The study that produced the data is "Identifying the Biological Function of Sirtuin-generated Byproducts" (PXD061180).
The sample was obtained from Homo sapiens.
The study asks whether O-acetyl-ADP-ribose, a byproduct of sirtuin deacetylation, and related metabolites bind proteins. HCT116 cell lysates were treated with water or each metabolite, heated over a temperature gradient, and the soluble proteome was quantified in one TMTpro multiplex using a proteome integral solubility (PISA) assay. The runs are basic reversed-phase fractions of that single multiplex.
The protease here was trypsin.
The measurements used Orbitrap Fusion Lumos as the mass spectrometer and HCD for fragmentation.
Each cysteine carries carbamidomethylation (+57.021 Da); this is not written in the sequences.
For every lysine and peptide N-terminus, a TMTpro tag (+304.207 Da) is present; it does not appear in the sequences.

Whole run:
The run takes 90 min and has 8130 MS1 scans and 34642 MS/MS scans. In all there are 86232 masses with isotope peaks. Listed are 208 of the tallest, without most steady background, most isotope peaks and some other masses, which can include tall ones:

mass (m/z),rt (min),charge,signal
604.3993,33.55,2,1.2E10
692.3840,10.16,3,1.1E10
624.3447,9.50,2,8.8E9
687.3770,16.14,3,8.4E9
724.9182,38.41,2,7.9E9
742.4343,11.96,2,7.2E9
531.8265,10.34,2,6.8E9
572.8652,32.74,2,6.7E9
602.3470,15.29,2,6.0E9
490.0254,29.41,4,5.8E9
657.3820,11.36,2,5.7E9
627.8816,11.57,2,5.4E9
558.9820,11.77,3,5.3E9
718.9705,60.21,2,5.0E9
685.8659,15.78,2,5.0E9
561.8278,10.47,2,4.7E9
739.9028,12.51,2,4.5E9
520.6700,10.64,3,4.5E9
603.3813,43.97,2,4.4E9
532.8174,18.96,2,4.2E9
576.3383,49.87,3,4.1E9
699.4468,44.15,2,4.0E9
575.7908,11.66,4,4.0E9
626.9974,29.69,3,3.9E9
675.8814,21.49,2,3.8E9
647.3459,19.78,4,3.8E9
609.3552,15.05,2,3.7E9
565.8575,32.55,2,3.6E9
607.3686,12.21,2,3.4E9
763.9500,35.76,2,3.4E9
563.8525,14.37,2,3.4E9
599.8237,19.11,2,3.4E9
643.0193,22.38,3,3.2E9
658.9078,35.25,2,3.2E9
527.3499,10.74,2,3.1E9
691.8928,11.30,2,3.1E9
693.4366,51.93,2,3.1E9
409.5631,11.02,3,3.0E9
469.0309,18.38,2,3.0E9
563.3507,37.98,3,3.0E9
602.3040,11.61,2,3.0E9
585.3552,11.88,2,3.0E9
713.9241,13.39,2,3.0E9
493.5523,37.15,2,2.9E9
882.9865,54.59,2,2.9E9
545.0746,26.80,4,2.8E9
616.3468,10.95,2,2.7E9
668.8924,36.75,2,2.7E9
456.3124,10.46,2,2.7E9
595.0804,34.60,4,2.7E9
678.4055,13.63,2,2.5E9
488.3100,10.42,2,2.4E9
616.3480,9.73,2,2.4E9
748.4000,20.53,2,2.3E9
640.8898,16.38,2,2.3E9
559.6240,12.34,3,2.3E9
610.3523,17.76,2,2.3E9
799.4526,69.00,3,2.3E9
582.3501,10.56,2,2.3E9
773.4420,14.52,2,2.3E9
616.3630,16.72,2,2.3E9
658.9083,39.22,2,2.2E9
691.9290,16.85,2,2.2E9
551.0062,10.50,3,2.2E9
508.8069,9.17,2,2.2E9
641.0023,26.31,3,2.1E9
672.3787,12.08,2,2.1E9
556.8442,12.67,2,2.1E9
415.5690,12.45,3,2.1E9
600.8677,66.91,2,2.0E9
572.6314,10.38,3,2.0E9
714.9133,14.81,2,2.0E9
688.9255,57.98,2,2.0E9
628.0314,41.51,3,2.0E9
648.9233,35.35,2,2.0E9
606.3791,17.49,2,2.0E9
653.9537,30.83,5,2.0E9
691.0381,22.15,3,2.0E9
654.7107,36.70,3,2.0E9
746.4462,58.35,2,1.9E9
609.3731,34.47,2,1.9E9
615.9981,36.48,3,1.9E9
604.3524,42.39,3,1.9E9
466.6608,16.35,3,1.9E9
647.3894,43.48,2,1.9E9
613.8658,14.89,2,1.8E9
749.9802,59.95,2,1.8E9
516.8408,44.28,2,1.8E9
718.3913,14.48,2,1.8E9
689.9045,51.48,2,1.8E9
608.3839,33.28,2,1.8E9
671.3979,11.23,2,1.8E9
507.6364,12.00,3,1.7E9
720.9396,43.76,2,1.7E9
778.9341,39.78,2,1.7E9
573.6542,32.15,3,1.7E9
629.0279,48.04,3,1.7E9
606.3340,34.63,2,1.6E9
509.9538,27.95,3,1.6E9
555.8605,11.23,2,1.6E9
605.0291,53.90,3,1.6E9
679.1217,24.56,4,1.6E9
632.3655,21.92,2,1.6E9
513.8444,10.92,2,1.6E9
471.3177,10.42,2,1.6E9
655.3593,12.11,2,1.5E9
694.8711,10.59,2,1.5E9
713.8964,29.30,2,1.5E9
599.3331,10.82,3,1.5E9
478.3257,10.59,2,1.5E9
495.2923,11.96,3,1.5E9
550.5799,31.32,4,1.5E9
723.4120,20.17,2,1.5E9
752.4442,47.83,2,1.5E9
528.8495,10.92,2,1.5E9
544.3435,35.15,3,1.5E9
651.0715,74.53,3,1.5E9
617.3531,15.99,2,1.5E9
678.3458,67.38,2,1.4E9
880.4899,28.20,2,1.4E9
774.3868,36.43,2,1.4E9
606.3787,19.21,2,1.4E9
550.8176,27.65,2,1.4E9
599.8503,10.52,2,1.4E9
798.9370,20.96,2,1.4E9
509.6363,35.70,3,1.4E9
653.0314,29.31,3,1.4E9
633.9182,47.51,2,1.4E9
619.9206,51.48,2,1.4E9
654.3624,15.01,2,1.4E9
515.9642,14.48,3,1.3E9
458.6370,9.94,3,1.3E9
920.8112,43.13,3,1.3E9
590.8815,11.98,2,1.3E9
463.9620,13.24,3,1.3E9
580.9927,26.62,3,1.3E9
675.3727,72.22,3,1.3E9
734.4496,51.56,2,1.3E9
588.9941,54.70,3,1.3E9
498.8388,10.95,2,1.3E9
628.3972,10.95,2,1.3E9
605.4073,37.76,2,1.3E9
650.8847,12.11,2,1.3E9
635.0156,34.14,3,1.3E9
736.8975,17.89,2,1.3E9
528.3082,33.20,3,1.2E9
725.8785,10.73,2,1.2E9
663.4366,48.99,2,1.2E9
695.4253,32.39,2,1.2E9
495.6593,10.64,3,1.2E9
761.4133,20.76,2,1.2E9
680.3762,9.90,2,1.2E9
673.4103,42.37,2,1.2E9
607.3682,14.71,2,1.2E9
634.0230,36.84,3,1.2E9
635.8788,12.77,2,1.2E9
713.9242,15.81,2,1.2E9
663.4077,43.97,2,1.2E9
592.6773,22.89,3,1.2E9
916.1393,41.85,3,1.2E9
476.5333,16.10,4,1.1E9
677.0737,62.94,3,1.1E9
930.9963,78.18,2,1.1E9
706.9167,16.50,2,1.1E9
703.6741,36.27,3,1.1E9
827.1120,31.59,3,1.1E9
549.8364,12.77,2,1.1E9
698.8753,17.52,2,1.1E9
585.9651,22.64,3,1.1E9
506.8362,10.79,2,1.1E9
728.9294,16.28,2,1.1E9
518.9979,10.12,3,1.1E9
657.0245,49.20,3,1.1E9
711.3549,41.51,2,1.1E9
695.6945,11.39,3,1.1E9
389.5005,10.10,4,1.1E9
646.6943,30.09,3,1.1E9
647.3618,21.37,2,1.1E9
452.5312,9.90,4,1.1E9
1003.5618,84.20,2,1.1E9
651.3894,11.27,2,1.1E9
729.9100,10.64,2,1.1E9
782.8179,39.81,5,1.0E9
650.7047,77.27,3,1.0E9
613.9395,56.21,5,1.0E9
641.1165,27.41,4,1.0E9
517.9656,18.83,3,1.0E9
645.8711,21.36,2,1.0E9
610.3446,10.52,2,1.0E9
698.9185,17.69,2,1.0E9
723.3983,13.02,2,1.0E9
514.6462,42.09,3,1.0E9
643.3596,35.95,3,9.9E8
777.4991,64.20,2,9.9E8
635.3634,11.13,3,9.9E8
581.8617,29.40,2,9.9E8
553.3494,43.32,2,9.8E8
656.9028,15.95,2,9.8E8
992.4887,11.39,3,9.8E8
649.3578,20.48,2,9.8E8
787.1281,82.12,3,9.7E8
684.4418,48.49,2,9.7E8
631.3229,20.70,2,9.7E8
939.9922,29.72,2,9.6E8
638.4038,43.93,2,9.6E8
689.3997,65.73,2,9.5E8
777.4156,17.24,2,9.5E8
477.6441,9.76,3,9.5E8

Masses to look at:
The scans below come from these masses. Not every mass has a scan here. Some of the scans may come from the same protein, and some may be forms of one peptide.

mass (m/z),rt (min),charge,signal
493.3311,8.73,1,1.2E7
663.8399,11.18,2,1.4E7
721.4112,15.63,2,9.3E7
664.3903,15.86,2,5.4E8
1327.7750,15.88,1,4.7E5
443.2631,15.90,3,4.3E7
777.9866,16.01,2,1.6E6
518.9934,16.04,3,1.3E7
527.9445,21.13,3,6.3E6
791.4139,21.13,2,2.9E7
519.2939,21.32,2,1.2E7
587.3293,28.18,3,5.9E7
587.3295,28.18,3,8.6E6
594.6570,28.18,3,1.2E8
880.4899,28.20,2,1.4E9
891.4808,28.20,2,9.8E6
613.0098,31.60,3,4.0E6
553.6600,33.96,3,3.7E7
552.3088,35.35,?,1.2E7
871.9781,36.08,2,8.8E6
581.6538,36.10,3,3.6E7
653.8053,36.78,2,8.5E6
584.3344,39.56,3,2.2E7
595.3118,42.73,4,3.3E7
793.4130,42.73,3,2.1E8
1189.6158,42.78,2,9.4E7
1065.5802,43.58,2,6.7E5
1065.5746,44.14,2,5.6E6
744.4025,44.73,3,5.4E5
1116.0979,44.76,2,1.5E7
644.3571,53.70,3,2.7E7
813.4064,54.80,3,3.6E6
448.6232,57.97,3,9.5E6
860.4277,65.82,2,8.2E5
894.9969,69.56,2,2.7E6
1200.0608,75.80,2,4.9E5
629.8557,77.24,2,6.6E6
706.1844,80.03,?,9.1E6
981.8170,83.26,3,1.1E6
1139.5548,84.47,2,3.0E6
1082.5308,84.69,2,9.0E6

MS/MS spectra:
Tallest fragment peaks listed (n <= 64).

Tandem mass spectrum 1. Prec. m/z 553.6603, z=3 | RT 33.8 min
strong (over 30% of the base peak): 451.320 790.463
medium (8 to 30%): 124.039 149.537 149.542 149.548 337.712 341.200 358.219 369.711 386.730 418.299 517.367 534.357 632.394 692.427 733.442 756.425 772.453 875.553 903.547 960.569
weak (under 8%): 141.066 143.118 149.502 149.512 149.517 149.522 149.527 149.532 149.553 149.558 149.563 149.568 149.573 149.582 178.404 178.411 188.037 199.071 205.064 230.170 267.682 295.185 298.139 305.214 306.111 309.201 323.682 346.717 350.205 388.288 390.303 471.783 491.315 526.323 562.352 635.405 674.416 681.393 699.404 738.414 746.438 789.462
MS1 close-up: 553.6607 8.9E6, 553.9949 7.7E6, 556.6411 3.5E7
Interpreted peaks:
205.06: internal GM[Oxidation]
267.68: y2-H2O^2
305.21: whole tag
306.11: internal GM[Oxidation]T
341.20: y3-H2O^2
350.21: y3^2
369.71: y4-H2O^2
390.30: a1
418.30: b1
451.32: y1
517.37: b2
534.36: y2-H2O
632.39: b3
635.41: y3-CH4SO
681.39: y3-H2O
692.43: y4-CH4SO
699.40: y3
733.44: b4
738.41: y4-H2O
756.43: y4
772.45: b5-H2O
790.46: b5
875.55: a6
903.55: b6
960.57: b7
Suggested sequence: IVDTGIGM[Oxidation]TK 0.50; LVDTGIGM[Oxidation]TK 0.50
The I/L forms fit the peaks equally well.
Source protein: Heat shock protein HSP 90-beta (HSP90AB1, P08238) (or a close relative)

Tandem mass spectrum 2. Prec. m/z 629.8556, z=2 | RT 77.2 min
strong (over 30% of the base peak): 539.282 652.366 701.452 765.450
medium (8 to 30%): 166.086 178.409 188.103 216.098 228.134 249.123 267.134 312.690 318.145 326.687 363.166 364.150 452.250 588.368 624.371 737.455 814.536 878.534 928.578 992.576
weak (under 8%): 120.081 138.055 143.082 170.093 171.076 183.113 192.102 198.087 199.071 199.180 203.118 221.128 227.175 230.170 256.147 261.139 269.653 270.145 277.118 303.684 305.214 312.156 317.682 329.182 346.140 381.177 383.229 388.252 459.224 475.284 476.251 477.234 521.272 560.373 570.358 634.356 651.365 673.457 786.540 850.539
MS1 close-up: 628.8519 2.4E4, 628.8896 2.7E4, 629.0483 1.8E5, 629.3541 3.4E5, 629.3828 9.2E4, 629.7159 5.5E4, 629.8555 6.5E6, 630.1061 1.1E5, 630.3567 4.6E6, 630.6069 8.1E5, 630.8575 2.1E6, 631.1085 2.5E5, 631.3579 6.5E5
Interpreted peaks:
120.08: Imm-F
166.09: y1
188.10: internal NT-CO
198.09: internal NT-H2O
199.18: internal LI-CO
216.10: internal NT
227.18: internal LI
228.13: internal IN
249.12: y2-H2O
267.13: y2
305.21: whole tag
329.18: internal INT
363.17: y3-H2O
364.15: y3-NH3
381.18: y3
452.25: b1
475.28: b2-CH4SO
476.25: y4-H2O
477.23: y4-NH3
521.27: b2-H2O
539.28: b2
588.37: b3-CH4SO
624.37: a3
634.36: b3-H2O
652.37: b3
701.45: b4-CH4SO
737.46: a4
765.45: b4
814.54: b5-CH4SO
850.54: a5
878.53: b5
928.58: b6-CH4SO
992.58: b6
Suggested sequence: M[Oxidation]SLIINTF 0.99
Source protein: Heat shock protein HSP 90-beta (HSP90AB1, P08238) (or a close relative)

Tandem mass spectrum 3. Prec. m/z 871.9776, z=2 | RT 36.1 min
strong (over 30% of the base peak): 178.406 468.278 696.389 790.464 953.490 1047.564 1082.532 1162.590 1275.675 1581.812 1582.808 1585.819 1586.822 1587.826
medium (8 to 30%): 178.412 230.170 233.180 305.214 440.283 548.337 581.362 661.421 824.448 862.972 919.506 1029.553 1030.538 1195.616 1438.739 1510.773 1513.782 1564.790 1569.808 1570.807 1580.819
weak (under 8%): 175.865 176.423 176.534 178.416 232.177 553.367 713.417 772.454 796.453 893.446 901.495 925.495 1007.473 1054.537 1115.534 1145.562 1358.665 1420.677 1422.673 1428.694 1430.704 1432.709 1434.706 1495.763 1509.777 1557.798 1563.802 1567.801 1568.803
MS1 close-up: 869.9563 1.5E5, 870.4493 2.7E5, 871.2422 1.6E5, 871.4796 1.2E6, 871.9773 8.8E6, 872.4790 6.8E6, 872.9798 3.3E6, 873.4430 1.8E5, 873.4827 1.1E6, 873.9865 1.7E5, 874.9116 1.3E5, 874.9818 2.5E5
Interpreted peaks:
305.21: whole tag
440.28: a1
468.28: b1
548.34: y2
553.37: a2
581.36: b2
661.42: y3
696.39: b3
772.45: y4-H2O
790.46: y4
796.45: a4
824.45: b4
862.97: parent-H2O^2
901.50: y5-H2O
919.51: y5
925.50: a5
953.49: b5
1029.55: y6-H2O
1030.54: y6-NH3
1047.56: y6
1054.54: a6
1082.53: b6
1145.56: y7-NH3
1162.59: y7
1195.62: b7
1275.68: y8
Suggested sequence: YIDQEELN[Ammonia-loss]K 0.90
Source protein: Heat shock protein HSP 90-beta (HSP90AB1, P08238) (or a close relative)

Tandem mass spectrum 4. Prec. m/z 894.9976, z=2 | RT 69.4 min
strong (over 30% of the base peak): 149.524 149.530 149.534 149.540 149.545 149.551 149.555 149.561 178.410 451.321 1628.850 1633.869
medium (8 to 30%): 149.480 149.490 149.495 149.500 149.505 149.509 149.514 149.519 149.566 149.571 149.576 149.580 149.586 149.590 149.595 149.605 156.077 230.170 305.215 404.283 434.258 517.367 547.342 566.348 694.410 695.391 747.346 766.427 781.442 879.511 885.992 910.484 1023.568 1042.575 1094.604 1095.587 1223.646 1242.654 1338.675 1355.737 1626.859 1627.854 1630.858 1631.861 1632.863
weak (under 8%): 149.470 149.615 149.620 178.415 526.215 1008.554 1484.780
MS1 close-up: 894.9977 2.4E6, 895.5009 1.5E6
Interpreted peaks:
305.22: whole tag
434.26: b1
451.32: y1
547.34: b2
566.35: y2
694.41: b3
695.39: y3
766.43: y4
781.44: b4
879.51: y5
885.99: parent-H2O^2
910.48: b5
1008.55: y6
1023.57: b6
1094.60: b7
1095.59: y7
1223.65: b8
1242.65: y8
1338.68: b9
1355.74: y9
Suggested sequence: ELFSELAEDK 0.99
Source protein: Heat shock protein HSP 90-beta (HSP90AB1, P08238)

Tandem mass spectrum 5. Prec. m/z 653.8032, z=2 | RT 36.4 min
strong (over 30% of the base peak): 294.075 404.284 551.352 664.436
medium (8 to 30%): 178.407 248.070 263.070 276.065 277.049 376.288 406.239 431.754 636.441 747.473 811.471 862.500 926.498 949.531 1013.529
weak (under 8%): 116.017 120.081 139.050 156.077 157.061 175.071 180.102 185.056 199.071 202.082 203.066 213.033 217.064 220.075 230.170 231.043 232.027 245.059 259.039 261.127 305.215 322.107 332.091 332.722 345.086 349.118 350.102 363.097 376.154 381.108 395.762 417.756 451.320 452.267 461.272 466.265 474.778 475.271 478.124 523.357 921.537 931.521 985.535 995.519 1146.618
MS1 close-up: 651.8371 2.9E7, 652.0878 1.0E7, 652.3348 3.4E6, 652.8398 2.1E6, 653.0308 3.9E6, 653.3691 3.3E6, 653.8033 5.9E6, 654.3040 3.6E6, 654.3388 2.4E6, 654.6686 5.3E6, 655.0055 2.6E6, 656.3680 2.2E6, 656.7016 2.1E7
Interpreted peaks:
120.08: Imm-F
175.07: internal DS-CO
185.06: internal DS-H2O
203.07: internal DS
220.08: internal SC-CO
248.07: internal SC
261.13: internal IM[Oxidation]
263.07: internal M[Oxidation]D
276.07: y2-H2O
294.08: y2
305.22: whole tag
332.09: internal M[Oxidation]DS-H2O
350.10: internal M[Oxidation]DS
363.10: y3-H2O
376.15: internal IM[Oxidation]D
376.29: a1
381.11: y3
404.28: b1
478.12: y4-H2O
523.36: a2
551.35: b2
636.44: a3
664.44: b3
747.47: b4-CH4SO
811.47: b4
862.50: b5-CH4SO
926.50: b5
949.53: b6-CH4SO
985.54: a6
995.52: b6-H2O
1013.53: b6
Suggested sequence: VFIM[Oxidation]DSCD 0.99
Source protein: Heat shock protein HSP 90-beta (HSP90AB1, P08238) (or a close relative)

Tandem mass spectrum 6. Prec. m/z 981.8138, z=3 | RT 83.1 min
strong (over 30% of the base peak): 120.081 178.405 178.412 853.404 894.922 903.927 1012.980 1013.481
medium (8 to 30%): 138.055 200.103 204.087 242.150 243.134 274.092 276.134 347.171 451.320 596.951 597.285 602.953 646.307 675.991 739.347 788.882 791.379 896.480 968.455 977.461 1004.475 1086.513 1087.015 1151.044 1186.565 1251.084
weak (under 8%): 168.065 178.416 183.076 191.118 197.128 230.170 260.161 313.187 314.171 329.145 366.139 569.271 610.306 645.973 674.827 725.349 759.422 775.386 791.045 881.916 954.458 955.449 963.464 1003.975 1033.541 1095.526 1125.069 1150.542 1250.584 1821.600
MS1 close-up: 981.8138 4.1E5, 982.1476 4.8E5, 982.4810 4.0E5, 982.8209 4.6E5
Interpreted peaks:
120.08: Imm-F
242.15: y2-H2O
243.13: y2-NH3
260.16: y2
313.19: y3-H2O
314.17: y3-NH3
329.15: internal QAE
347.17: internal AFQ
610.31: b8^2
674.83: b9^2
739.35: b10^2
759.42: b4
788.88: b11^2
853.40: b12^2
894.92: b13-H2O^2
896.48: b5
903.93: b13^2
968.46: b14-H2O^2
977.46: b14^2
1003.98: b15-H2O^2
1004.48: b15-H2O^2 iso1
1012.98: b15^2
1013.48: b15^2 iso1
1033.54: b6
1086.51: b16^2
1087.02: b16^2 iso1
1150.54: b17^2
1250.58: b19^2
1251.08: b19^2 iso1
Suggested sequence: PEEVHHGEEEVETFAFQAEIAQL 0.99
Source protein: Heat shock protein HSP 90-beta (HSP90AB1, P08238) (or a close relative)

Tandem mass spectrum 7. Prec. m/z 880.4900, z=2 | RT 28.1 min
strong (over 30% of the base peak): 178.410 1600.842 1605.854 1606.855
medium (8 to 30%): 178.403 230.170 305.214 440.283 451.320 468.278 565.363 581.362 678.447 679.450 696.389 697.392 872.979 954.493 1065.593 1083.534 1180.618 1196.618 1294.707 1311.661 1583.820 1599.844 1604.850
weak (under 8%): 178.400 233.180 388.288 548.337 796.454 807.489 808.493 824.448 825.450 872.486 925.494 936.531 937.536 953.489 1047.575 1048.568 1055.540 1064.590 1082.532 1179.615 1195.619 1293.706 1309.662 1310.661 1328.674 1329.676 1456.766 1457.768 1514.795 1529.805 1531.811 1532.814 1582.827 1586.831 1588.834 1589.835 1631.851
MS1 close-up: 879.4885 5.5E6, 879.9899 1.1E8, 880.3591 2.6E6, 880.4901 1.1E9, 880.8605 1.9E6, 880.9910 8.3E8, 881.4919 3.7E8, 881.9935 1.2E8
Compared with scan 3, the neutral mass is about 17.02 Da heavier. Recurring here: that scan's b1, b2, b3, b4, b5, b6 and b7. Moved by the same mass: that scan's y2 to 565.36, y3 to 678.45, y4 to 807.49, y5 to 936.53, y6 to 1064.59.
Interpreted peaks:
305.21: whole tag
440.28: a1
451.32: y1
468.28: b1
548.34: y2-NH3
565.36: y2
581.36: b2
678.45: y3
696.39: b3
796.45: a4
807.49: y4
824.45: b4
925.49: a5
936.53: y5
953.49: b5
1064.59: y6
1082.53: b6
1179.62: y7
1195.62: b7
1309.66: b8
Suggested sequence: YIDQEELNK 0.99
Source protein: Heat shock protein HSP 90-beta (HSP90AB1, P08238) (or a close relative)

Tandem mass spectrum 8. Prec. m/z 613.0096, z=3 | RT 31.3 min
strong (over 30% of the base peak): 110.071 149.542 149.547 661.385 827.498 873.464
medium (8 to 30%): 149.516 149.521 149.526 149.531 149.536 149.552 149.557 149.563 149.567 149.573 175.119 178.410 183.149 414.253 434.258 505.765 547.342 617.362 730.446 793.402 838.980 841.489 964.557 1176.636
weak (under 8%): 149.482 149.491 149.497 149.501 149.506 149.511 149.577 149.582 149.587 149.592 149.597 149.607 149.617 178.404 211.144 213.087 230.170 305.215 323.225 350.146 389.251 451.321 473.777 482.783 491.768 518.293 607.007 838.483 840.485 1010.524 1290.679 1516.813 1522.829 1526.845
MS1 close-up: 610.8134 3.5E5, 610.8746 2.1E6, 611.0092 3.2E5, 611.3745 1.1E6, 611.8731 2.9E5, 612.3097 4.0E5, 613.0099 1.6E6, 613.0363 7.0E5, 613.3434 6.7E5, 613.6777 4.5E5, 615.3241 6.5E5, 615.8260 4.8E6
Interpreted peaks:
110.07: Imm-H
175.12: y1
183.15: internal PI-CO
211.14: internal PI
213.09: internal PD
305.22: whole tag
350.15: internal PDH
389.25: y3
414.25: y7^2
434.26: b1
473.78: y8-H2O^2
482.78: y8^2
505.77: b6^2
518.29: y4
547.34: b2
607.01: parent-H2O^3
617.36: y5
661.39: b3
730.45: y6
827.50: y7
873.46: b5
964.56: y8
1010.52: b6
1176.64: y10
1290.68: y11
Suggested sequence: EINPDHPIVETLR 0.99
Source protein: Heat shock protein HSP 90-beta (HSP90AB1, P08238)

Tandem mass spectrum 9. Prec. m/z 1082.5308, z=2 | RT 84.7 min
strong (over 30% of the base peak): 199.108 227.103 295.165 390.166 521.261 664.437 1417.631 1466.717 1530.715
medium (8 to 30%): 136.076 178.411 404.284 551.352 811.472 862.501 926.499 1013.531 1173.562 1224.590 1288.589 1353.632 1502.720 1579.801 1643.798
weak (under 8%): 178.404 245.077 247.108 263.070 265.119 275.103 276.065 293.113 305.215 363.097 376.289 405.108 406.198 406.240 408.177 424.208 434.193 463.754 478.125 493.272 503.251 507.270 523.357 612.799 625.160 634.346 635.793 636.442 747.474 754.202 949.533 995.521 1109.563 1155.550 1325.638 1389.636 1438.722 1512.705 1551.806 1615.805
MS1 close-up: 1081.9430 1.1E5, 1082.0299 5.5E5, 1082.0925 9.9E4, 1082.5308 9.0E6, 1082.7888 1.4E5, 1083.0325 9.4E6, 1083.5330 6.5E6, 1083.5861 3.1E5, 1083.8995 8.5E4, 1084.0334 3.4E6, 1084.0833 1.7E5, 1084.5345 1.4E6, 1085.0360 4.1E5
Relative to scan 5, the neutral mass is about 857.46 Da heavier. The peaks in common include scan 5's b1, b2, b3, b4, b5 and b6.
Interpreted peaks:
136.08: Imm-Y
199.11: internal PE-CO
227.10: internal PE
245.08: internal DE
263.07: internal M[Oxidation]D
265.12: internal EY-CO
275.10: internal EY-H2O
276.07: internal CD
293.11: internal EY
295.17: y2
305.22: whole tag
363.10: internal DSC
376.29: a1
390.17: internal PEY
404.28: b1
405.11: internal CDE
406.20: y3-H2O
424.21: y3
478.13: internal DSCD
503.25: y4-H2O
521.26: y4
523.36: a2
551.35: b2
634.35: y5
636.44: a3
664.44: b3
747.47: b4-CH4SO
811.47: b4
862.50: b5-CH4SO
926.50: b5
949.53: b6-CH4SO
995.52: b6-H2O
1013.53: b6
1109.56: b7-CH4SO
1155.55: b7-H2O
1173.56: b7
1224.59: b8-CH4SO
1288.59: b8
1353.63: b9-CH4SO
1389.64: a9
1417.63: b9
1466.72: b10-CH4SO
1502.72: a10
1512.71: b10-H2O
1530.72: b10
1579.80: b11-CH4SO
1615.81: a11
1643.80: b11
Suggested sequence: VFIM[Oxidation]DSCDELIPEYL 0.99
Source protein: Heat shock protein HSP 90-beta (HSP90AB1, P08238) (or a close relative)

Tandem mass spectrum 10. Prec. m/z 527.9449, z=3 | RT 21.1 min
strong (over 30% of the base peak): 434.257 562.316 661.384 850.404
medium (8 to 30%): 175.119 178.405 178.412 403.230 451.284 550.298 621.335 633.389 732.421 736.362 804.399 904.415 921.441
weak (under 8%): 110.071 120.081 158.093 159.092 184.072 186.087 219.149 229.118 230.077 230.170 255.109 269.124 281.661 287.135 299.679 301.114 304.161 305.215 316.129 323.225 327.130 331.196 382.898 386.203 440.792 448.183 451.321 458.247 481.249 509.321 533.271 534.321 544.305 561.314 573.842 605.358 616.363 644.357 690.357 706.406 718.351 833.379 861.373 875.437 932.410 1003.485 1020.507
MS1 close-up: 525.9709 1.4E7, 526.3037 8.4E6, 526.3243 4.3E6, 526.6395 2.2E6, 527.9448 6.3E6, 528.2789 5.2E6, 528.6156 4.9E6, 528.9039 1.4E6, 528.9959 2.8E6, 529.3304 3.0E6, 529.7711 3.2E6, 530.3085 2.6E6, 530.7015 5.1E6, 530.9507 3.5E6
Interpreted peaks:
120.08: Imm-F
158.09: y1-NH3
175.12: y1
186.09: internal AN
229.12: internal VE
230.08: internal NS[Formyl]
287.14: y2-NH3
301.11: internal ANS[Formyl]
304.16: y2
305.22: whole tag
386.20: y3-NH3
403.23: y3
434.26: b1
448.18: internal NS[Formyl]AF
533.27: y4-NH3
534.32: a2
544.31: b2-H2O
550.30: y4
562.32: b2
621.34: y5
633.39: a3
644.36: b3-NH3
661.38: b3
718.35: y6-H2O
732.42: b4
736.36: y6
833.38: y7-NH3
850.40: y7
904.42: y8-NH3
921.44: y8
1003.49: y9-NH3
1020.51: y9
Suggested sequence: EQVANS[Formyl]AFVER 0.90
Source protein: Heat shock protein HSP 90-beta (HSP90AB1, P08238) (or a close relative)

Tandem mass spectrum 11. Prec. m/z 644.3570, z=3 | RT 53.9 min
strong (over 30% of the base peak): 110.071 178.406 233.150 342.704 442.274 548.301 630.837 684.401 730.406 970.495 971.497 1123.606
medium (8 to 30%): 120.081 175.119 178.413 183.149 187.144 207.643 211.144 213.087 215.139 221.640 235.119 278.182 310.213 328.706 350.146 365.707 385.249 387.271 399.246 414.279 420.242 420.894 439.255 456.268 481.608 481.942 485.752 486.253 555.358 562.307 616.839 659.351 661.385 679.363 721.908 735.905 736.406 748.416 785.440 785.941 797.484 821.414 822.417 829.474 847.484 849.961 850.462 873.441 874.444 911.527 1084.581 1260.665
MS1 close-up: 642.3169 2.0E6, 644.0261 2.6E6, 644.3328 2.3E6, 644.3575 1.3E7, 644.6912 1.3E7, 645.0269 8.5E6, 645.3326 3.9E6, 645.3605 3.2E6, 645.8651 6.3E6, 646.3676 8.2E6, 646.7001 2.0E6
Interpreted peaks:
110.07: Imm-H
183.15: internal PI-CO
211.14: internal PI
213.09: internal PD
215.14: y2-H2O
221.64: b1^2
233.15: y2
235.12: internal HP
278.18: b2^2
310.21: internal PIV
342.70: b3^2
350.15: internal PDH
399.25: b4^2
414.28: a1
439.26: internal PIVE
442.27: b1
456.27: b5^2
555.36: b2
562.31: b7^2
630.84: b8^2
659.35: internal PDHPIV
679.36: b9^2
684.40: b3
735.91: b10^2
736.41: b10^2 iso1
785.44: b11^2
785.94: b11^2 iso1
797.48: b4
849.96: b12^2
911.53: b5
1123.61: b7
1260.67: b8
Suggested sequence: HLEINPDHPIVETL 0.99
Source protein: Heat shock protein HSP 90-beta (HSP90AB1, P08238)

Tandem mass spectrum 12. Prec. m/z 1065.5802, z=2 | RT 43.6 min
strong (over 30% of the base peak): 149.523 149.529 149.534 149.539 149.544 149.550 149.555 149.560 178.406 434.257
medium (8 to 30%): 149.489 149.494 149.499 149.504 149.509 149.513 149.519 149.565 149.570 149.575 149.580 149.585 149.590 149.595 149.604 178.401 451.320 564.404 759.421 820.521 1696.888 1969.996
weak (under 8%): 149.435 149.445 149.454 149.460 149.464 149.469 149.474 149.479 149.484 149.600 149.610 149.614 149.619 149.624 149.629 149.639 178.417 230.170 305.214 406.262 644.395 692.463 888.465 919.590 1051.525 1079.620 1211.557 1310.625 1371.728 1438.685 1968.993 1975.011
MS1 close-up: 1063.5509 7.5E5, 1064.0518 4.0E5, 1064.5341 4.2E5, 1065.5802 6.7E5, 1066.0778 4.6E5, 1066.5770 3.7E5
Interpreted peaks:
305.21: whole tag
406.26: a1
434.26: b1
451.32: y1
564.40: y2
644.40: b3
692.46: y3
759.42: b4
820.52: y4
888.47: b5
919.59: y5
1051.53: b6
1079.62: y6
1211.56: b7
1310.63: b8
1371.73: y8
1438.69: b9
1696.89: y11
Suggested sequence: EPIDEYCVQQLK 0.90
Source protein: Heat shock protein HSP 90-beta (HSP90AB1, P08238) (or a close relative)

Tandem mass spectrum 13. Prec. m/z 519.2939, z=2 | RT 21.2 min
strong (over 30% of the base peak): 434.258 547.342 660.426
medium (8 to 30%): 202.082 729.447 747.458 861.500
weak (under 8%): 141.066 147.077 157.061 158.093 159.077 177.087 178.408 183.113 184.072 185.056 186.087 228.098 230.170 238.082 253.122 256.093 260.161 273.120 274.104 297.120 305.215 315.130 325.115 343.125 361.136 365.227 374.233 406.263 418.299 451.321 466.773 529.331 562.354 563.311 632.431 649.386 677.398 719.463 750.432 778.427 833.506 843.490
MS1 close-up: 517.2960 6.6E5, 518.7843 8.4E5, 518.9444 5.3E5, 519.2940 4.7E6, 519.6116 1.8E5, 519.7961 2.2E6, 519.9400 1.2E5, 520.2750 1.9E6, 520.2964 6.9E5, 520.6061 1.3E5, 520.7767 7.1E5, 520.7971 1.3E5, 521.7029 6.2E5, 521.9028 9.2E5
Interpreted peaks:
158.09: internal NA-CO
159.08: y2-H2O
177.09: y2
184.07: internal SN-H2O
186.09: internal NA
202.08: internal SN
273.12: y3-H2O
274.10: y3-NH3
305.22: whole tag
361.14: y4-NH3
406.26: a1
434.26: b1
529.33: b2-H2O
547.34: b2
632.43: a3
660.43: b3
719.46: a4
729.45: b4-H2O
747.46: b4
833.51: a5
843.49: b5-H2O
861.50: b5
Suggested sequence: ELISNAS 0.95
Source protein: Heat shock protein HSP 90-beta (HSP90AB1, P08238) (or a close relative)

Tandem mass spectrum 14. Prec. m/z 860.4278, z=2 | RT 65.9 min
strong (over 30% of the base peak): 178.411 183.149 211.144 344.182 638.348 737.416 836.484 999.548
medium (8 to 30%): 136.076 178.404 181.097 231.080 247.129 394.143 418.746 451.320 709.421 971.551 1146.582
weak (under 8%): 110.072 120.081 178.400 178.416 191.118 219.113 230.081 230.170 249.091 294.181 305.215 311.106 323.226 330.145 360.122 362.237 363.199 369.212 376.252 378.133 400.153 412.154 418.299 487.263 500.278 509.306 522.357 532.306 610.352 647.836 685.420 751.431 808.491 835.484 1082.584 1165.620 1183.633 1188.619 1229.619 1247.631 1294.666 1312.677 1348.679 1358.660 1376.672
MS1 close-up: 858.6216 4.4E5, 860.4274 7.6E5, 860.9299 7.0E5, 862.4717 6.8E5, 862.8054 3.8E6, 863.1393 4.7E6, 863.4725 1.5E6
Interpreted peaks:
120.08: Imm-F
136.08: Imm-Y
183.15: internal PI-CO
211.14: internal PI
231.08: internal M[Oxidation]T-H2O
247.13: y2
249.09: internal M[Oxidation]T
305.22: whole tag
311.11: internal YM[Oxidation]
344.18: y3
360.12: internal M[Oxidation]TE-H2O
362.24: b1
378.13: internal M[Oxidation]TE
394.14: internal YM[Oxidation]T-H2O
412.15: internal YM[Oxidation]T
509.31: b2
610.35: a3
638.35: b3
709.42: a4
737.42: b4
808.49: a5
836.48: b5
971.55: a6
999.55: b6
1082.58: b7-CH4SO
1146.58: b7
1183.63: b8-CH4SO
1229.62: b8-H2O
1247.63: b8
1312.68: b9-CH4SO
1348.68: a9
1358.66: b9-H2O
1376.67: b9
Suggested sequence: GFEVVYM[Oxidation]TEPID 0.99
Source protein: Heat shock protein HSP 90-beta (HSP90AB1, P08238) (or a close relative)

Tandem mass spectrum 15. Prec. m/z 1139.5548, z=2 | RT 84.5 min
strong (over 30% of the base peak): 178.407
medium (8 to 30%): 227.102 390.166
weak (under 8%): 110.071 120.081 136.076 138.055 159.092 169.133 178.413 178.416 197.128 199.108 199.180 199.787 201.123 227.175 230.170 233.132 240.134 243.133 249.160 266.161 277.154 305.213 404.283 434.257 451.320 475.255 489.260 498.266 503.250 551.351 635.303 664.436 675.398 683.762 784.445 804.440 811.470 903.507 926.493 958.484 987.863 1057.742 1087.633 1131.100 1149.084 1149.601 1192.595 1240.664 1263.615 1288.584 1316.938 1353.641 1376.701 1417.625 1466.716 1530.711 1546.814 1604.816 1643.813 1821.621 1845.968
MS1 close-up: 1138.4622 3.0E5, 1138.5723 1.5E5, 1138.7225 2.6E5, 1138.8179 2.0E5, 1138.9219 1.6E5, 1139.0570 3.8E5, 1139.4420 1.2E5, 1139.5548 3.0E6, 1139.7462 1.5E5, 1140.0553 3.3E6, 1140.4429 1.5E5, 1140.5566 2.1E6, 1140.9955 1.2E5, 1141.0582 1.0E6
Compared with scan 9, this peptide measures about 114.05 Da heavier. Shared peaks include that scan's b2, b3, b4, b5, b8, b9, b10 and b11. Moved by the same mass: scan 9's y4 to 635.30 (y5 here).
Interpreted peaks:
120.08: Imm-F
136.08: Imm-Y
305.21: whole tag
404.28: b1
551.35: b2
635.30: y5
664.44: b3
811.47: b4
926.49: b5
1288.58: b8
1417.63: b9
1466.72: b10-CH4SO
1530.71: b10
1643.81: b11
Suggested sequence: VFIM[Oxidation]DSCDELIPEYLN 0.80; something unlisted 0.20
Source protein: Heat shock protein HSP 90-beta (HSP90AB1, P08238) (or a close relative), if the peptide is right

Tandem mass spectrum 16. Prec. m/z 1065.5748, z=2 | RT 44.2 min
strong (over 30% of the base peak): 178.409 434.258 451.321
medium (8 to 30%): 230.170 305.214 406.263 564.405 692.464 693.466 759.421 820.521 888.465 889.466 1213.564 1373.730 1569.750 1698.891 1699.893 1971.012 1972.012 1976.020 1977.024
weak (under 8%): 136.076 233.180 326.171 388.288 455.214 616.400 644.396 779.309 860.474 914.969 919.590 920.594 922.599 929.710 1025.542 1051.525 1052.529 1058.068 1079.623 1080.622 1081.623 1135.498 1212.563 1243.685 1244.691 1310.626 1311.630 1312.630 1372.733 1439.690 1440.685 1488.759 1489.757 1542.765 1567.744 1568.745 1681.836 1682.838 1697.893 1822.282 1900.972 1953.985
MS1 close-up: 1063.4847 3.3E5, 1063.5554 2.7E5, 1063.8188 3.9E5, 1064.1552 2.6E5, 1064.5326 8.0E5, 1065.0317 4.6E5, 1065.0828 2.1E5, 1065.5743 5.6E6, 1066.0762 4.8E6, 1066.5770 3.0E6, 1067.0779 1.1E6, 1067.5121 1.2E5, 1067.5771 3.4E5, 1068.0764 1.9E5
The same precursor as scan 12. Shared peaks include that scan's b6, b8, y1, y2, y3, y4, y5 and y6.
Interpreted peaks:
136.08: Imm-Y
305.21: whole tag
326.17: internal PID
406.26: a1
434.26: b1
451.32: y1
455.21: internal PIDE
564.41: y2
616.40: a3
644.40: b3
692.46: y3
759.42: b4
820.52: y4
860.47: a5
888.47: b5
889.47: b5 iso1
919.59: y5
1051.53: b6
1079.62: y6
1310.63: b8
Suggested sequence: EPIDEYCVQQLK 0.99
Source protein: Heat shock protein HSP 90-beta (HSP90AB1, P08238) (or a close relative)

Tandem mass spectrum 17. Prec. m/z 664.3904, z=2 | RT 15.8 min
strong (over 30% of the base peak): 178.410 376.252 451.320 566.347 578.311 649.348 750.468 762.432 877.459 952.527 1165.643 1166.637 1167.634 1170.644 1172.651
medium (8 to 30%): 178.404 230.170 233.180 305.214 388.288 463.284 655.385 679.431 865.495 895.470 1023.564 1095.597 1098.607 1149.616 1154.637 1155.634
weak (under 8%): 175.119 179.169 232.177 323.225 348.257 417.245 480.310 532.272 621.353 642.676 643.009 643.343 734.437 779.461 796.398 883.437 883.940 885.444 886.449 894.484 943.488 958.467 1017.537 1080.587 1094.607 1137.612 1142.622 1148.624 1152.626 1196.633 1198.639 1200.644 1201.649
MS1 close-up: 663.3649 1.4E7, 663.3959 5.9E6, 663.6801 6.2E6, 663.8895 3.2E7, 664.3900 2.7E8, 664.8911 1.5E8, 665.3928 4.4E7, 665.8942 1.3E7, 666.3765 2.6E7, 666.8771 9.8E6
Interpreted peaks:
305.21: whole tag
348.26: a1
376.25: b1
451.32: y1
463.28: b2
566.35: y2
578.31: b3
621.35: a4
649.35: b4
655.39: parent-H2O^2
679.43: y3
734.44: a5
750.47: y4
762.43: b5
865.50: y5
877.46: b6
952.53: y6
Suggested sequence: ASDALDK 0.99
Source protein: Heat shock protein HSP 90-beta (HSP90AB1, P08238) (or a close relative)

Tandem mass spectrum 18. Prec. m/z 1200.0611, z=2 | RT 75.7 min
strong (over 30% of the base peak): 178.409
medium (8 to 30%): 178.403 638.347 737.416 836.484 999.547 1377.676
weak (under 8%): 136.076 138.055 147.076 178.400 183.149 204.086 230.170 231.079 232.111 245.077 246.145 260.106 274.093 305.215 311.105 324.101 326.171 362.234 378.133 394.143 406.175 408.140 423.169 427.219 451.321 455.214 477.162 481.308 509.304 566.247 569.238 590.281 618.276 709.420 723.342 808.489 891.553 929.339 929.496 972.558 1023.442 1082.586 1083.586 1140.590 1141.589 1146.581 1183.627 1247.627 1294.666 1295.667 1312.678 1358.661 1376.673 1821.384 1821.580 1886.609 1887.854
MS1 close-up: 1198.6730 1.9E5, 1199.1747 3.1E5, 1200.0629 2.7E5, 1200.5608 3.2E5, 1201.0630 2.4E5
Against scan 14, this peptide measures about 679.27 Da heavier. Recurring here: that scan's b2, b3, b4, b5, b6, b7, b8 and b9. Moved by the same mass: scan 14's y3 to 1023.44 (y8 here).
Interpreted peaks:
136.08: Imm-Y
147.08: y1
246.15: y2
305.22: whole tag
326.17: internal PID
362.23: b1
378.13: internal M[Oxidation]TE
406.18: y3
408.14: internal DEY
423.17: internal YCV
455.21: internal EPID
481.31: a2
509.30: b2
569.24: y4
618.28: internal PIDEY
638.35: b3
709.42: a4
737.42: b4
808.49: a5
836.48: b5
999.55: b6
1023.44: y8
1082.59: b7-CH4SO
1083.59: b7-CH4SO iso1
1146.58: b7
1183.63: b8-CH4SO
1247.63: b8
1312.68: b9-CH4SO
1358.66: b9-H2O
1376.67: b9
1377.68: b9 iso1
Suggested sequence: GFEVVYM[Oxidation]TEPIDEYCVQ 0.99
Source protein: Heat shock protein HSP 90-beta (HSP90AB1, P08238) (or a close relative)

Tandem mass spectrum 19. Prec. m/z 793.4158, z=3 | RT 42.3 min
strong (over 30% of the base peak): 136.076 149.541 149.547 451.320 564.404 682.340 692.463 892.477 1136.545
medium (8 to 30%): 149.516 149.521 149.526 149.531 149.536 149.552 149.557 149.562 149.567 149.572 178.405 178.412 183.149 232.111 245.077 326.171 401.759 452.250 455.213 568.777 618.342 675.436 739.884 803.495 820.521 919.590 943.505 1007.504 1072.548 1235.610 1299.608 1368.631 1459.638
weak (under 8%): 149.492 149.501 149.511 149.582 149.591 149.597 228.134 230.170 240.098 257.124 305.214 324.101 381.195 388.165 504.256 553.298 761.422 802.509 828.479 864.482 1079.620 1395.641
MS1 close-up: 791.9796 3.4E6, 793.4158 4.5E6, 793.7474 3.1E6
Compared with scan 12, this peptide measures about 248.08 Da heavier. Recurring here: scan 12's y1, y2, y3, y4, y5 and y6. Shifted by that mass: scan 12's b1 to 682.34 (b3 here), b3 to 892.48 (b5 here), b4 to 1007.50 (b6 here), b5 to 1136.55 (b7 here), b6 to 1299.61 (b8 here).
Interpreted peaks:
136.08: Imm-Y
228.13: internal VQ
245.08: internal DE
257.12: internal QQ
305.21: whole tag
324.10: internal YC
326.17: internal PID
388.17: internal CVQ
451.32: y1
452.25: b1
455.21: internal EPID
553.30: b2
564.40: y2
618.34: b3-CH4SO
675.44: y3-NH3
682.34: b3
692.46: y3
802.51: y4-H2O
803.50: y4-NH3
820.52: y4
828.48: b5-CH4SO
864.48: a5
892.48: b5
919.59: y5
943.51: b6-CH4SO
1007.50: b6
1072.55: b7-CH4SO
1079.62: y6
1136.55: b7
1235.61: b8-CH4SO
1299.61: b8
1395.64: b9-CH4SO
1459.64: b9
Suggested sequence: M[Oxidation]TEPIDEYCVQQLK 0.99
Source protein: Heat shock protein HSP 90-beta (HSP90AB1, P08238) (or a close relative)

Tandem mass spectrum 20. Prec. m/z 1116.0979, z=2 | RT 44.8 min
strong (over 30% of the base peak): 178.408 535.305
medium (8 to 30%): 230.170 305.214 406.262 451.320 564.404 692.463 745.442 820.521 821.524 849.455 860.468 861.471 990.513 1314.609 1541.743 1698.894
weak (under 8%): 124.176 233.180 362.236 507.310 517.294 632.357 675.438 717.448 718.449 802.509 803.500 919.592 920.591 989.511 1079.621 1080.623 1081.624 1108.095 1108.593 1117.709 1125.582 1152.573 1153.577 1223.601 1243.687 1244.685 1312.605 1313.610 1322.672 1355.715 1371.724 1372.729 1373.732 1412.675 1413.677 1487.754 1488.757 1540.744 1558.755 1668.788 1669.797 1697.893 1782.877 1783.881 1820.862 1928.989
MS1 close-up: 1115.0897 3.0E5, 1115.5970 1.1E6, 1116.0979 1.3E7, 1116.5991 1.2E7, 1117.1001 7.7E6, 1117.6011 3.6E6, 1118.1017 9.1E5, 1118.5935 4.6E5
Compared with scan 12, the neutral mass is about 101.04 Da heavier. Recurring here: that scan's y1, y2, y3, y4, y5, y6 and y8. Shifted by that mass: that scan's b1 to 535.31 (b2 here), b3 to 745.44 (b4 here), b4 to 860.47 (b5 here), b5 to 989.51 (b6 here), b6 to 1152.57 (b7 here).
Interpreted peaks:
305.21: whole tag
406.26: b1
451.32: y1
507.31: a2
517.29: b2-H2O
535.31: b2
564.40: y2
632.36: b3
675.44: y3-NH3
692.46: y3
717.45: a4
745.44: b4
802.51: y4-H2O
803.50: y4-NH3
820.52: y4
860.47: b5
919.59: y5
989.51: b6
990.51: b6 iso1
1079.62: y6
1152.57: b7
1312.61: b8
1371.72: y8
Suggested sequence: TEPIDEYCVQQLK 0.99
Source protein: Heat shock protein HSP 90-beta (HSP90AB1, P08238) (or a close relative)

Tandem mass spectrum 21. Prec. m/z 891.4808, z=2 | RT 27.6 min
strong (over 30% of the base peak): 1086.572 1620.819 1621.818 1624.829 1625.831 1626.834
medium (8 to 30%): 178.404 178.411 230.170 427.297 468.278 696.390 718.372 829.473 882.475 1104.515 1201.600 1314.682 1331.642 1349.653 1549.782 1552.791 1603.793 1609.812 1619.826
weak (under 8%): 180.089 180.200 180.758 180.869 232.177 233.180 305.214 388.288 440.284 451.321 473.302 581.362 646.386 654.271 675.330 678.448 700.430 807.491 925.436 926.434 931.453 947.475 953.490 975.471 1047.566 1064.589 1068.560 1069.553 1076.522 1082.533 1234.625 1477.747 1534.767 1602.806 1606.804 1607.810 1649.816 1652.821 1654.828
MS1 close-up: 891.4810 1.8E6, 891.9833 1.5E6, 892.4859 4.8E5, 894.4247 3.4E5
Against scan 7, this peptide measures about 21.98 Da heavier. The peaks in common include scan 7's b1, b2, b3, b5, y1 and y3. Moved by the same mass: that scan's b6 to 1104.52, b8 to 1331.64, y4 to 829.47, y6 to 1086.57, y7 to 1201.60.
Interpreted peaks:
305.21: whole tag
440.28: a1
451.32: y1
468.28: b1
581.36: b2
678.45: y3
696.39: b3
829.47: y4
882.48: parent-H2O^2
953.49: b5
1068.56: y6-H2O
1069.55: y6-NH3
1076.52: a6
1086.57: y6
1104.52: b6
1201.60: y7
1314.68: y8
1331.64: b8
Suggested sequence: YIDQEELNK plus a sodium ion in place of a proton (+21.982 Da), site not determined 0.90
Source protein: Heat shock protein HSP 90-beta (HSP90AB1, P08238) (or a close relative)

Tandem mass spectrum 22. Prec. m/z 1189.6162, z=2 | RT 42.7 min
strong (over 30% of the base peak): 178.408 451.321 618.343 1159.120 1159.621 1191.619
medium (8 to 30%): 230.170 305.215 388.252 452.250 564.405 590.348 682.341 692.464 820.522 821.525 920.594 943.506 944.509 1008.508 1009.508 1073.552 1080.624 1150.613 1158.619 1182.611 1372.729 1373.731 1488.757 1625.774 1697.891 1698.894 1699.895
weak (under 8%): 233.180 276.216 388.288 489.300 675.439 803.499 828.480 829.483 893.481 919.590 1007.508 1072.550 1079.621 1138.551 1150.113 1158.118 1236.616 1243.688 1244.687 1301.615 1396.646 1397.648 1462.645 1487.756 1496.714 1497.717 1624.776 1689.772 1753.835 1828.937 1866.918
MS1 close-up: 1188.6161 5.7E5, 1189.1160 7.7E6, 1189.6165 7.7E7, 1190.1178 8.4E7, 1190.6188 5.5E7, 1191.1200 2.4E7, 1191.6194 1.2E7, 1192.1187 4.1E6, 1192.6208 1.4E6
Same neutral mass as scan 19, at another charge and at about the same time. Shared peaks include that scan's b3, b6, y1, y2, y3, y4, y5 and y6.
Interpreted peaks:
305.22: whole tag
451.32: y1
452.25: b1
489.30: b2-CH4SO
564.41: y2
618.34: b3-CH4SO
675.44: y3-NH3
682.34: b3
692.46: y3
803.50: y4-NH3
820.52: y4
828.48: b5-CH4SO
919.59: y5
943.51: b6-CH4SO
944.51: b6-CH4SO iso1
1007.51: b6
1072.55: b7-CH4SO
1079.62: y6
Suggested sequence: M[Oxidation]TEPIDEYCVQQLK 0.99
Source protein: Heat shock protein HSP 90-beta (HSP90AB1, P08238) (or a close relative)

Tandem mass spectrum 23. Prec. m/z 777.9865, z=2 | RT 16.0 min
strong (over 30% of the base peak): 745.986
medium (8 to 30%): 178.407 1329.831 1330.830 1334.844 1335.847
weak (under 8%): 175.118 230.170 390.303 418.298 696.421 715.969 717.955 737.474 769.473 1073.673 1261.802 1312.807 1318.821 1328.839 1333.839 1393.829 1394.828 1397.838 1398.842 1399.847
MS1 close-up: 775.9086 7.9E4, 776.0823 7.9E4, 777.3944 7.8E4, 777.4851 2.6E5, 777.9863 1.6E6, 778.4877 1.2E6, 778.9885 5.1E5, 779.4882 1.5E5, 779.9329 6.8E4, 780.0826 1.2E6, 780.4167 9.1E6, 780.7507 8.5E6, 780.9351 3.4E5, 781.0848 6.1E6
Interpreted peaks:
175.12: y1
390.30: a1
418.30: b1
745.99: parent-CH4SO^2
769.47: parent-NH3^2
1073.67: y7-CH4SO
Suggested sequence: IM[Oxidation]KAQALR 0.90
Source protein: Heat shock protein HSP 90-beta (HSP90AB1, P08238) (or a close relative)

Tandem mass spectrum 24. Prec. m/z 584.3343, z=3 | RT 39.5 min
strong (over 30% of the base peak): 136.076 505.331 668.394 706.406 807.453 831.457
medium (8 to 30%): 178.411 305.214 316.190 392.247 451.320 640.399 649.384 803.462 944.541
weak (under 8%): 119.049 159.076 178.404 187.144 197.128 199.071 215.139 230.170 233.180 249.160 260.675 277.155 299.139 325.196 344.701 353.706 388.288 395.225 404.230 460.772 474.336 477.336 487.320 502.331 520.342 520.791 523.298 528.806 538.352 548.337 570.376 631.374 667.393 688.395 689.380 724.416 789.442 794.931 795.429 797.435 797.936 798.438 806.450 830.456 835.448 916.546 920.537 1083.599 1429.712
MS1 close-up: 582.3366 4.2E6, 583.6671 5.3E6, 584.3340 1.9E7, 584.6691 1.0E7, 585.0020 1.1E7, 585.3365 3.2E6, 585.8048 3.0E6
Interpreted peaks: nothing assigned
Suggested sequence: no peptide assigned

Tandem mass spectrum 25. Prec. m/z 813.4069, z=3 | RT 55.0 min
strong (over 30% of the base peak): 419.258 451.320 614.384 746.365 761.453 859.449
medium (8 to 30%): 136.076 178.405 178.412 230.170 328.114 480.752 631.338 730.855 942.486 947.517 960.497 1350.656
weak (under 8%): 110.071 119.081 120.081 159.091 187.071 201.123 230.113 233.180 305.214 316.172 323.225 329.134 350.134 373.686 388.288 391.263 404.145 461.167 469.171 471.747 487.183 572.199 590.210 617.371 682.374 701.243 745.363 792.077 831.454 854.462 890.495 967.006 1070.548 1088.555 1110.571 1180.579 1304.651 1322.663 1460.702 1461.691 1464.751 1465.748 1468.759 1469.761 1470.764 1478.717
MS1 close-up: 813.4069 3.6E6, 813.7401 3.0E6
Interpreted peaks:
120.08: Imm-F
136.08: Imm-Y
187.07: internal GE
230.11: internal TQ
305.21: whole tag
328.11: internal PDD
350.13: internal YGE
391.26: a1
404.15: internal EE[Dehydrated]Y
419.26: b1
451.32: y1
461.17: internal EE[Dehydrated]YG
614.38: y2
631.34: b3
730.86: y9-H2O^2
746.37: b4
761.45: y3
831.45: a5
859.45: b5
890.50: y4
942.49: b6-H2O
947.52: y5
960.50: b6
1070.55: b7-H2O
1088.56: b7
1110.57: y6
1350.66: y8
1460.70: y9-H2O
1461.69: y9-NH3
1478.72: y9
Suggested sequence: NPDDITQEE[Dehydrated]YGEFYK 0.50; NPDDITQE[Dehydrated]EYGEFYK 0.40
The fragments leave the site open.
Source protein: Heat shock protein HSP 90-beta (HSP90AB1, P08238)

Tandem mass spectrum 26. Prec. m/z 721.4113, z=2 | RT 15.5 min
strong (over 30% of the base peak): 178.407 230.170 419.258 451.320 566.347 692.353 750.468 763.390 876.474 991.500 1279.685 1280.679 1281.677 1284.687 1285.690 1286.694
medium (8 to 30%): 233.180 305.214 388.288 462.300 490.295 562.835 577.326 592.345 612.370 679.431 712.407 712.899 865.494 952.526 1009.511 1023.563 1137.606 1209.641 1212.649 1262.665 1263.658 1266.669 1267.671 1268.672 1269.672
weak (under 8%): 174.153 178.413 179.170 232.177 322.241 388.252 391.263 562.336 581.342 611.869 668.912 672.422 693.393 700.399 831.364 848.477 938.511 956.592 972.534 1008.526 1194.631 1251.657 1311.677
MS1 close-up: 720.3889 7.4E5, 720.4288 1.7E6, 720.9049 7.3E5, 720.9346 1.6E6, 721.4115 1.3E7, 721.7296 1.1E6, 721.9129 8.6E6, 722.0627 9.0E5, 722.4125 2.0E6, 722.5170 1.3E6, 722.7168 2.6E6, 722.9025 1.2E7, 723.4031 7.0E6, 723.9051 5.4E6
Compared with scan 17, this peptide measures about 114.04 Da heavier. Recurring here: scan 17's y1, y2, y3, y4, y5 and y6. Shifted by that mass: that scan's b1 to 490.30 (b2 here), b2 to 577.33 (b3 here), b3 to 692.35 (b4 here), b4 to 763.39 (b5 here), b5 to 876.47 (b6 here).
Interpreted peaks:
305.21: whole tag
391.26: a1
419.26: b1
451.32: y1
462.30: a2
490.30: b2
566.35: y2
577.33: b3
679.43: y3
692.35: b4
712.41: parent-H2O^2
712.90: parent-NH3^2
750.47: y4
763.39: b5
848.48: a6
865.49: y5
876.47: b6
952.53: y6
991.50: b7
1023.56: y7
Suggested sequence: NASDALDK 0.99
Source protein: Heat shock protein HSP 90-beta (HSP90AB1, P08238) (or a close relative)

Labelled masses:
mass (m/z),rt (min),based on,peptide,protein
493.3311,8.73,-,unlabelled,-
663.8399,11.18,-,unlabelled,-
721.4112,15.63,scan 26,NASDALDK,HSP90AB1 (or a close relative)
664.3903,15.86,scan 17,ASDALDK,HSP90AB1 (or a close relative)
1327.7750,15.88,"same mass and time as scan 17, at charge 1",ASDALDK,HSP90AB1 (or a close relative)
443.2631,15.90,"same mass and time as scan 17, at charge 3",ASDALDK,HSP90AB1 (or a close relative)
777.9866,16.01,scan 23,IM[Oxidation]KAQALR,HSP90AB1 (or a close relative)
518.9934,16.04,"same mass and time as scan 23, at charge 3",IM[Oxidation]KAQALR,HSP90AB1 (or a close relative)
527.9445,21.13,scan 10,EQVANS[Formyl]AFVER,HSP90AB1 (or a close relative)
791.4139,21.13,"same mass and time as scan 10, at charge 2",EQVANS[Formyl]AFVER,HSP90AB1 (or a close relative)
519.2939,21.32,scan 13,ELISNAS,HSP90AB1 (or a close relative)
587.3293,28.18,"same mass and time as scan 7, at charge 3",YIDQEELNK,HSP90AB1 (or a close relative)
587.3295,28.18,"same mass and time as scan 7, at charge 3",YIDQEELNK,HSP90AB1 (or a close relative)
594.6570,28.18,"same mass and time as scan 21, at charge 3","YIDQEELNK, carrying a sodium ion in place of a proton (+21.982 Da) at an undetermined site",HSP90AB1 (or a close relative)
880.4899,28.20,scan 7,YIDQEELNK,HSP90AB1 (or a close relative)
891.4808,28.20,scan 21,YIDQEELNK with a sodium ion in place of a proton (+21.982 Da); the site is not settled,HSP90AB1 (or a close relative)
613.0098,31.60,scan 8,EINPDHPIVETLR,HSP90AB1
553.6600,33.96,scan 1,IVDTGIGM[Oxidation]TK (I or L uncertain),HSP90AB1 (or a close relative)
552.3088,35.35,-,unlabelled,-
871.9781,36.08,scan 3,YIDQEELN[Ammonia-loss]K,HSP90AB1 (or a close relative)
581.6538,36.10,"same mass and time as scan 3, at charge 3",YIDQEELN[Ammonia-loss]K,HSP90AB1 (or a close relative)
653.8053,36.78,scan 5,VFIM[Oxidation]DSCD,HSP90AB1 (or a close relative)
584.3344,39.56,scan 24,unlabelled,-
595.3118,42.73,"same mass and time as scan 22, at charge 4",M[Oxidation]TEPIDEYCVQQLK,HSP90AB1 (or a close relative)
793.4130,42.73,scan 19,M[Oxidation]TEPIDEYCVQQLK,HSP90AB1 (or a close relative)
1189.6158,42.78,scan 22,M[Oxidation]TEPIDEYCVQQLK,HSP90AB1 (or a close relative)
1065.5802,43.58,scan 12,EPIDEYCVQQLK,HSP90AB1 (or a close relative)
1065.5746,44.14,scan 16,EPIDEYCVQQLK,HSP90AB1 (or a close relative)
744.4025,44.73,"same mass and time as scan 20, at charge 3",TEPIDEYCVQQLK,HSP90AB1 (or a close relative)
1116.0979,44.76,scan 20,TEPIDEYCVQQLK,HSP90AB1 (or a close relative)
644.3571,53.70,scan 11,HLEINPDHPIVETL,HSP90AB1
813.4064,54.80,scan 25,NPDDITQEE[Dehydrated]YGEFYK (site uncertain),HSP90AB1
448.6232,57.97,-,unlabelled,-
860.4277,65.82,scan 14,GFEVVYM[Oxidation]TEPID,HSP90AB1 (or a close relative)
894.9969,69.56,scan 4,ELFSELAEDK,HSP90AB1
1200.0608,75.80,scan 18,GFEVVYM[Oxidation]TEPIDEYCVQ,HSP90AB1 (or a close relative)
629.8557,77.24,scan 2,M[Oxidation]SLIINTF,HSP90AB1 (or a close relative)
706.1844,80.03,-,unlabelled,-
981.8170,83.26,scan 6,PEEVHHGEEEVETFAFQAEIAQL,HSP90AB1 (or a close relative)
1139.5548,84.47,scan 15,VFIM[Oxidation]DSCDELIPEYLN (uncertain),"HSP90AB1 (or a close relative), if the peptide is right"
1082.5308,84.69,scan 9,VFIM[Oxidation]DSCDELIPEYL,HSP90AB1 (or a close relative)

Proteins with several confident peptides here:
- Scans 1, 2, 3, 4, 5, 6, 7, 8, 9, 10, 11, 12, 13, 14, 16, 17, 18, 19, 20, 21, 22, 23, 25 and 26: 20 peptides of Heat shock protein HSP 90-beta (HSP90AB1, P08238). These scans cover residues 2-32, 42-53, 86-95, 276-284, 292-306, 360-374, 414-423, 492-502, 507-526, 605-612 and 625-639 of its 724 residues. 16 of the peptides could also come from a close relative. Scan 15 may belong here too.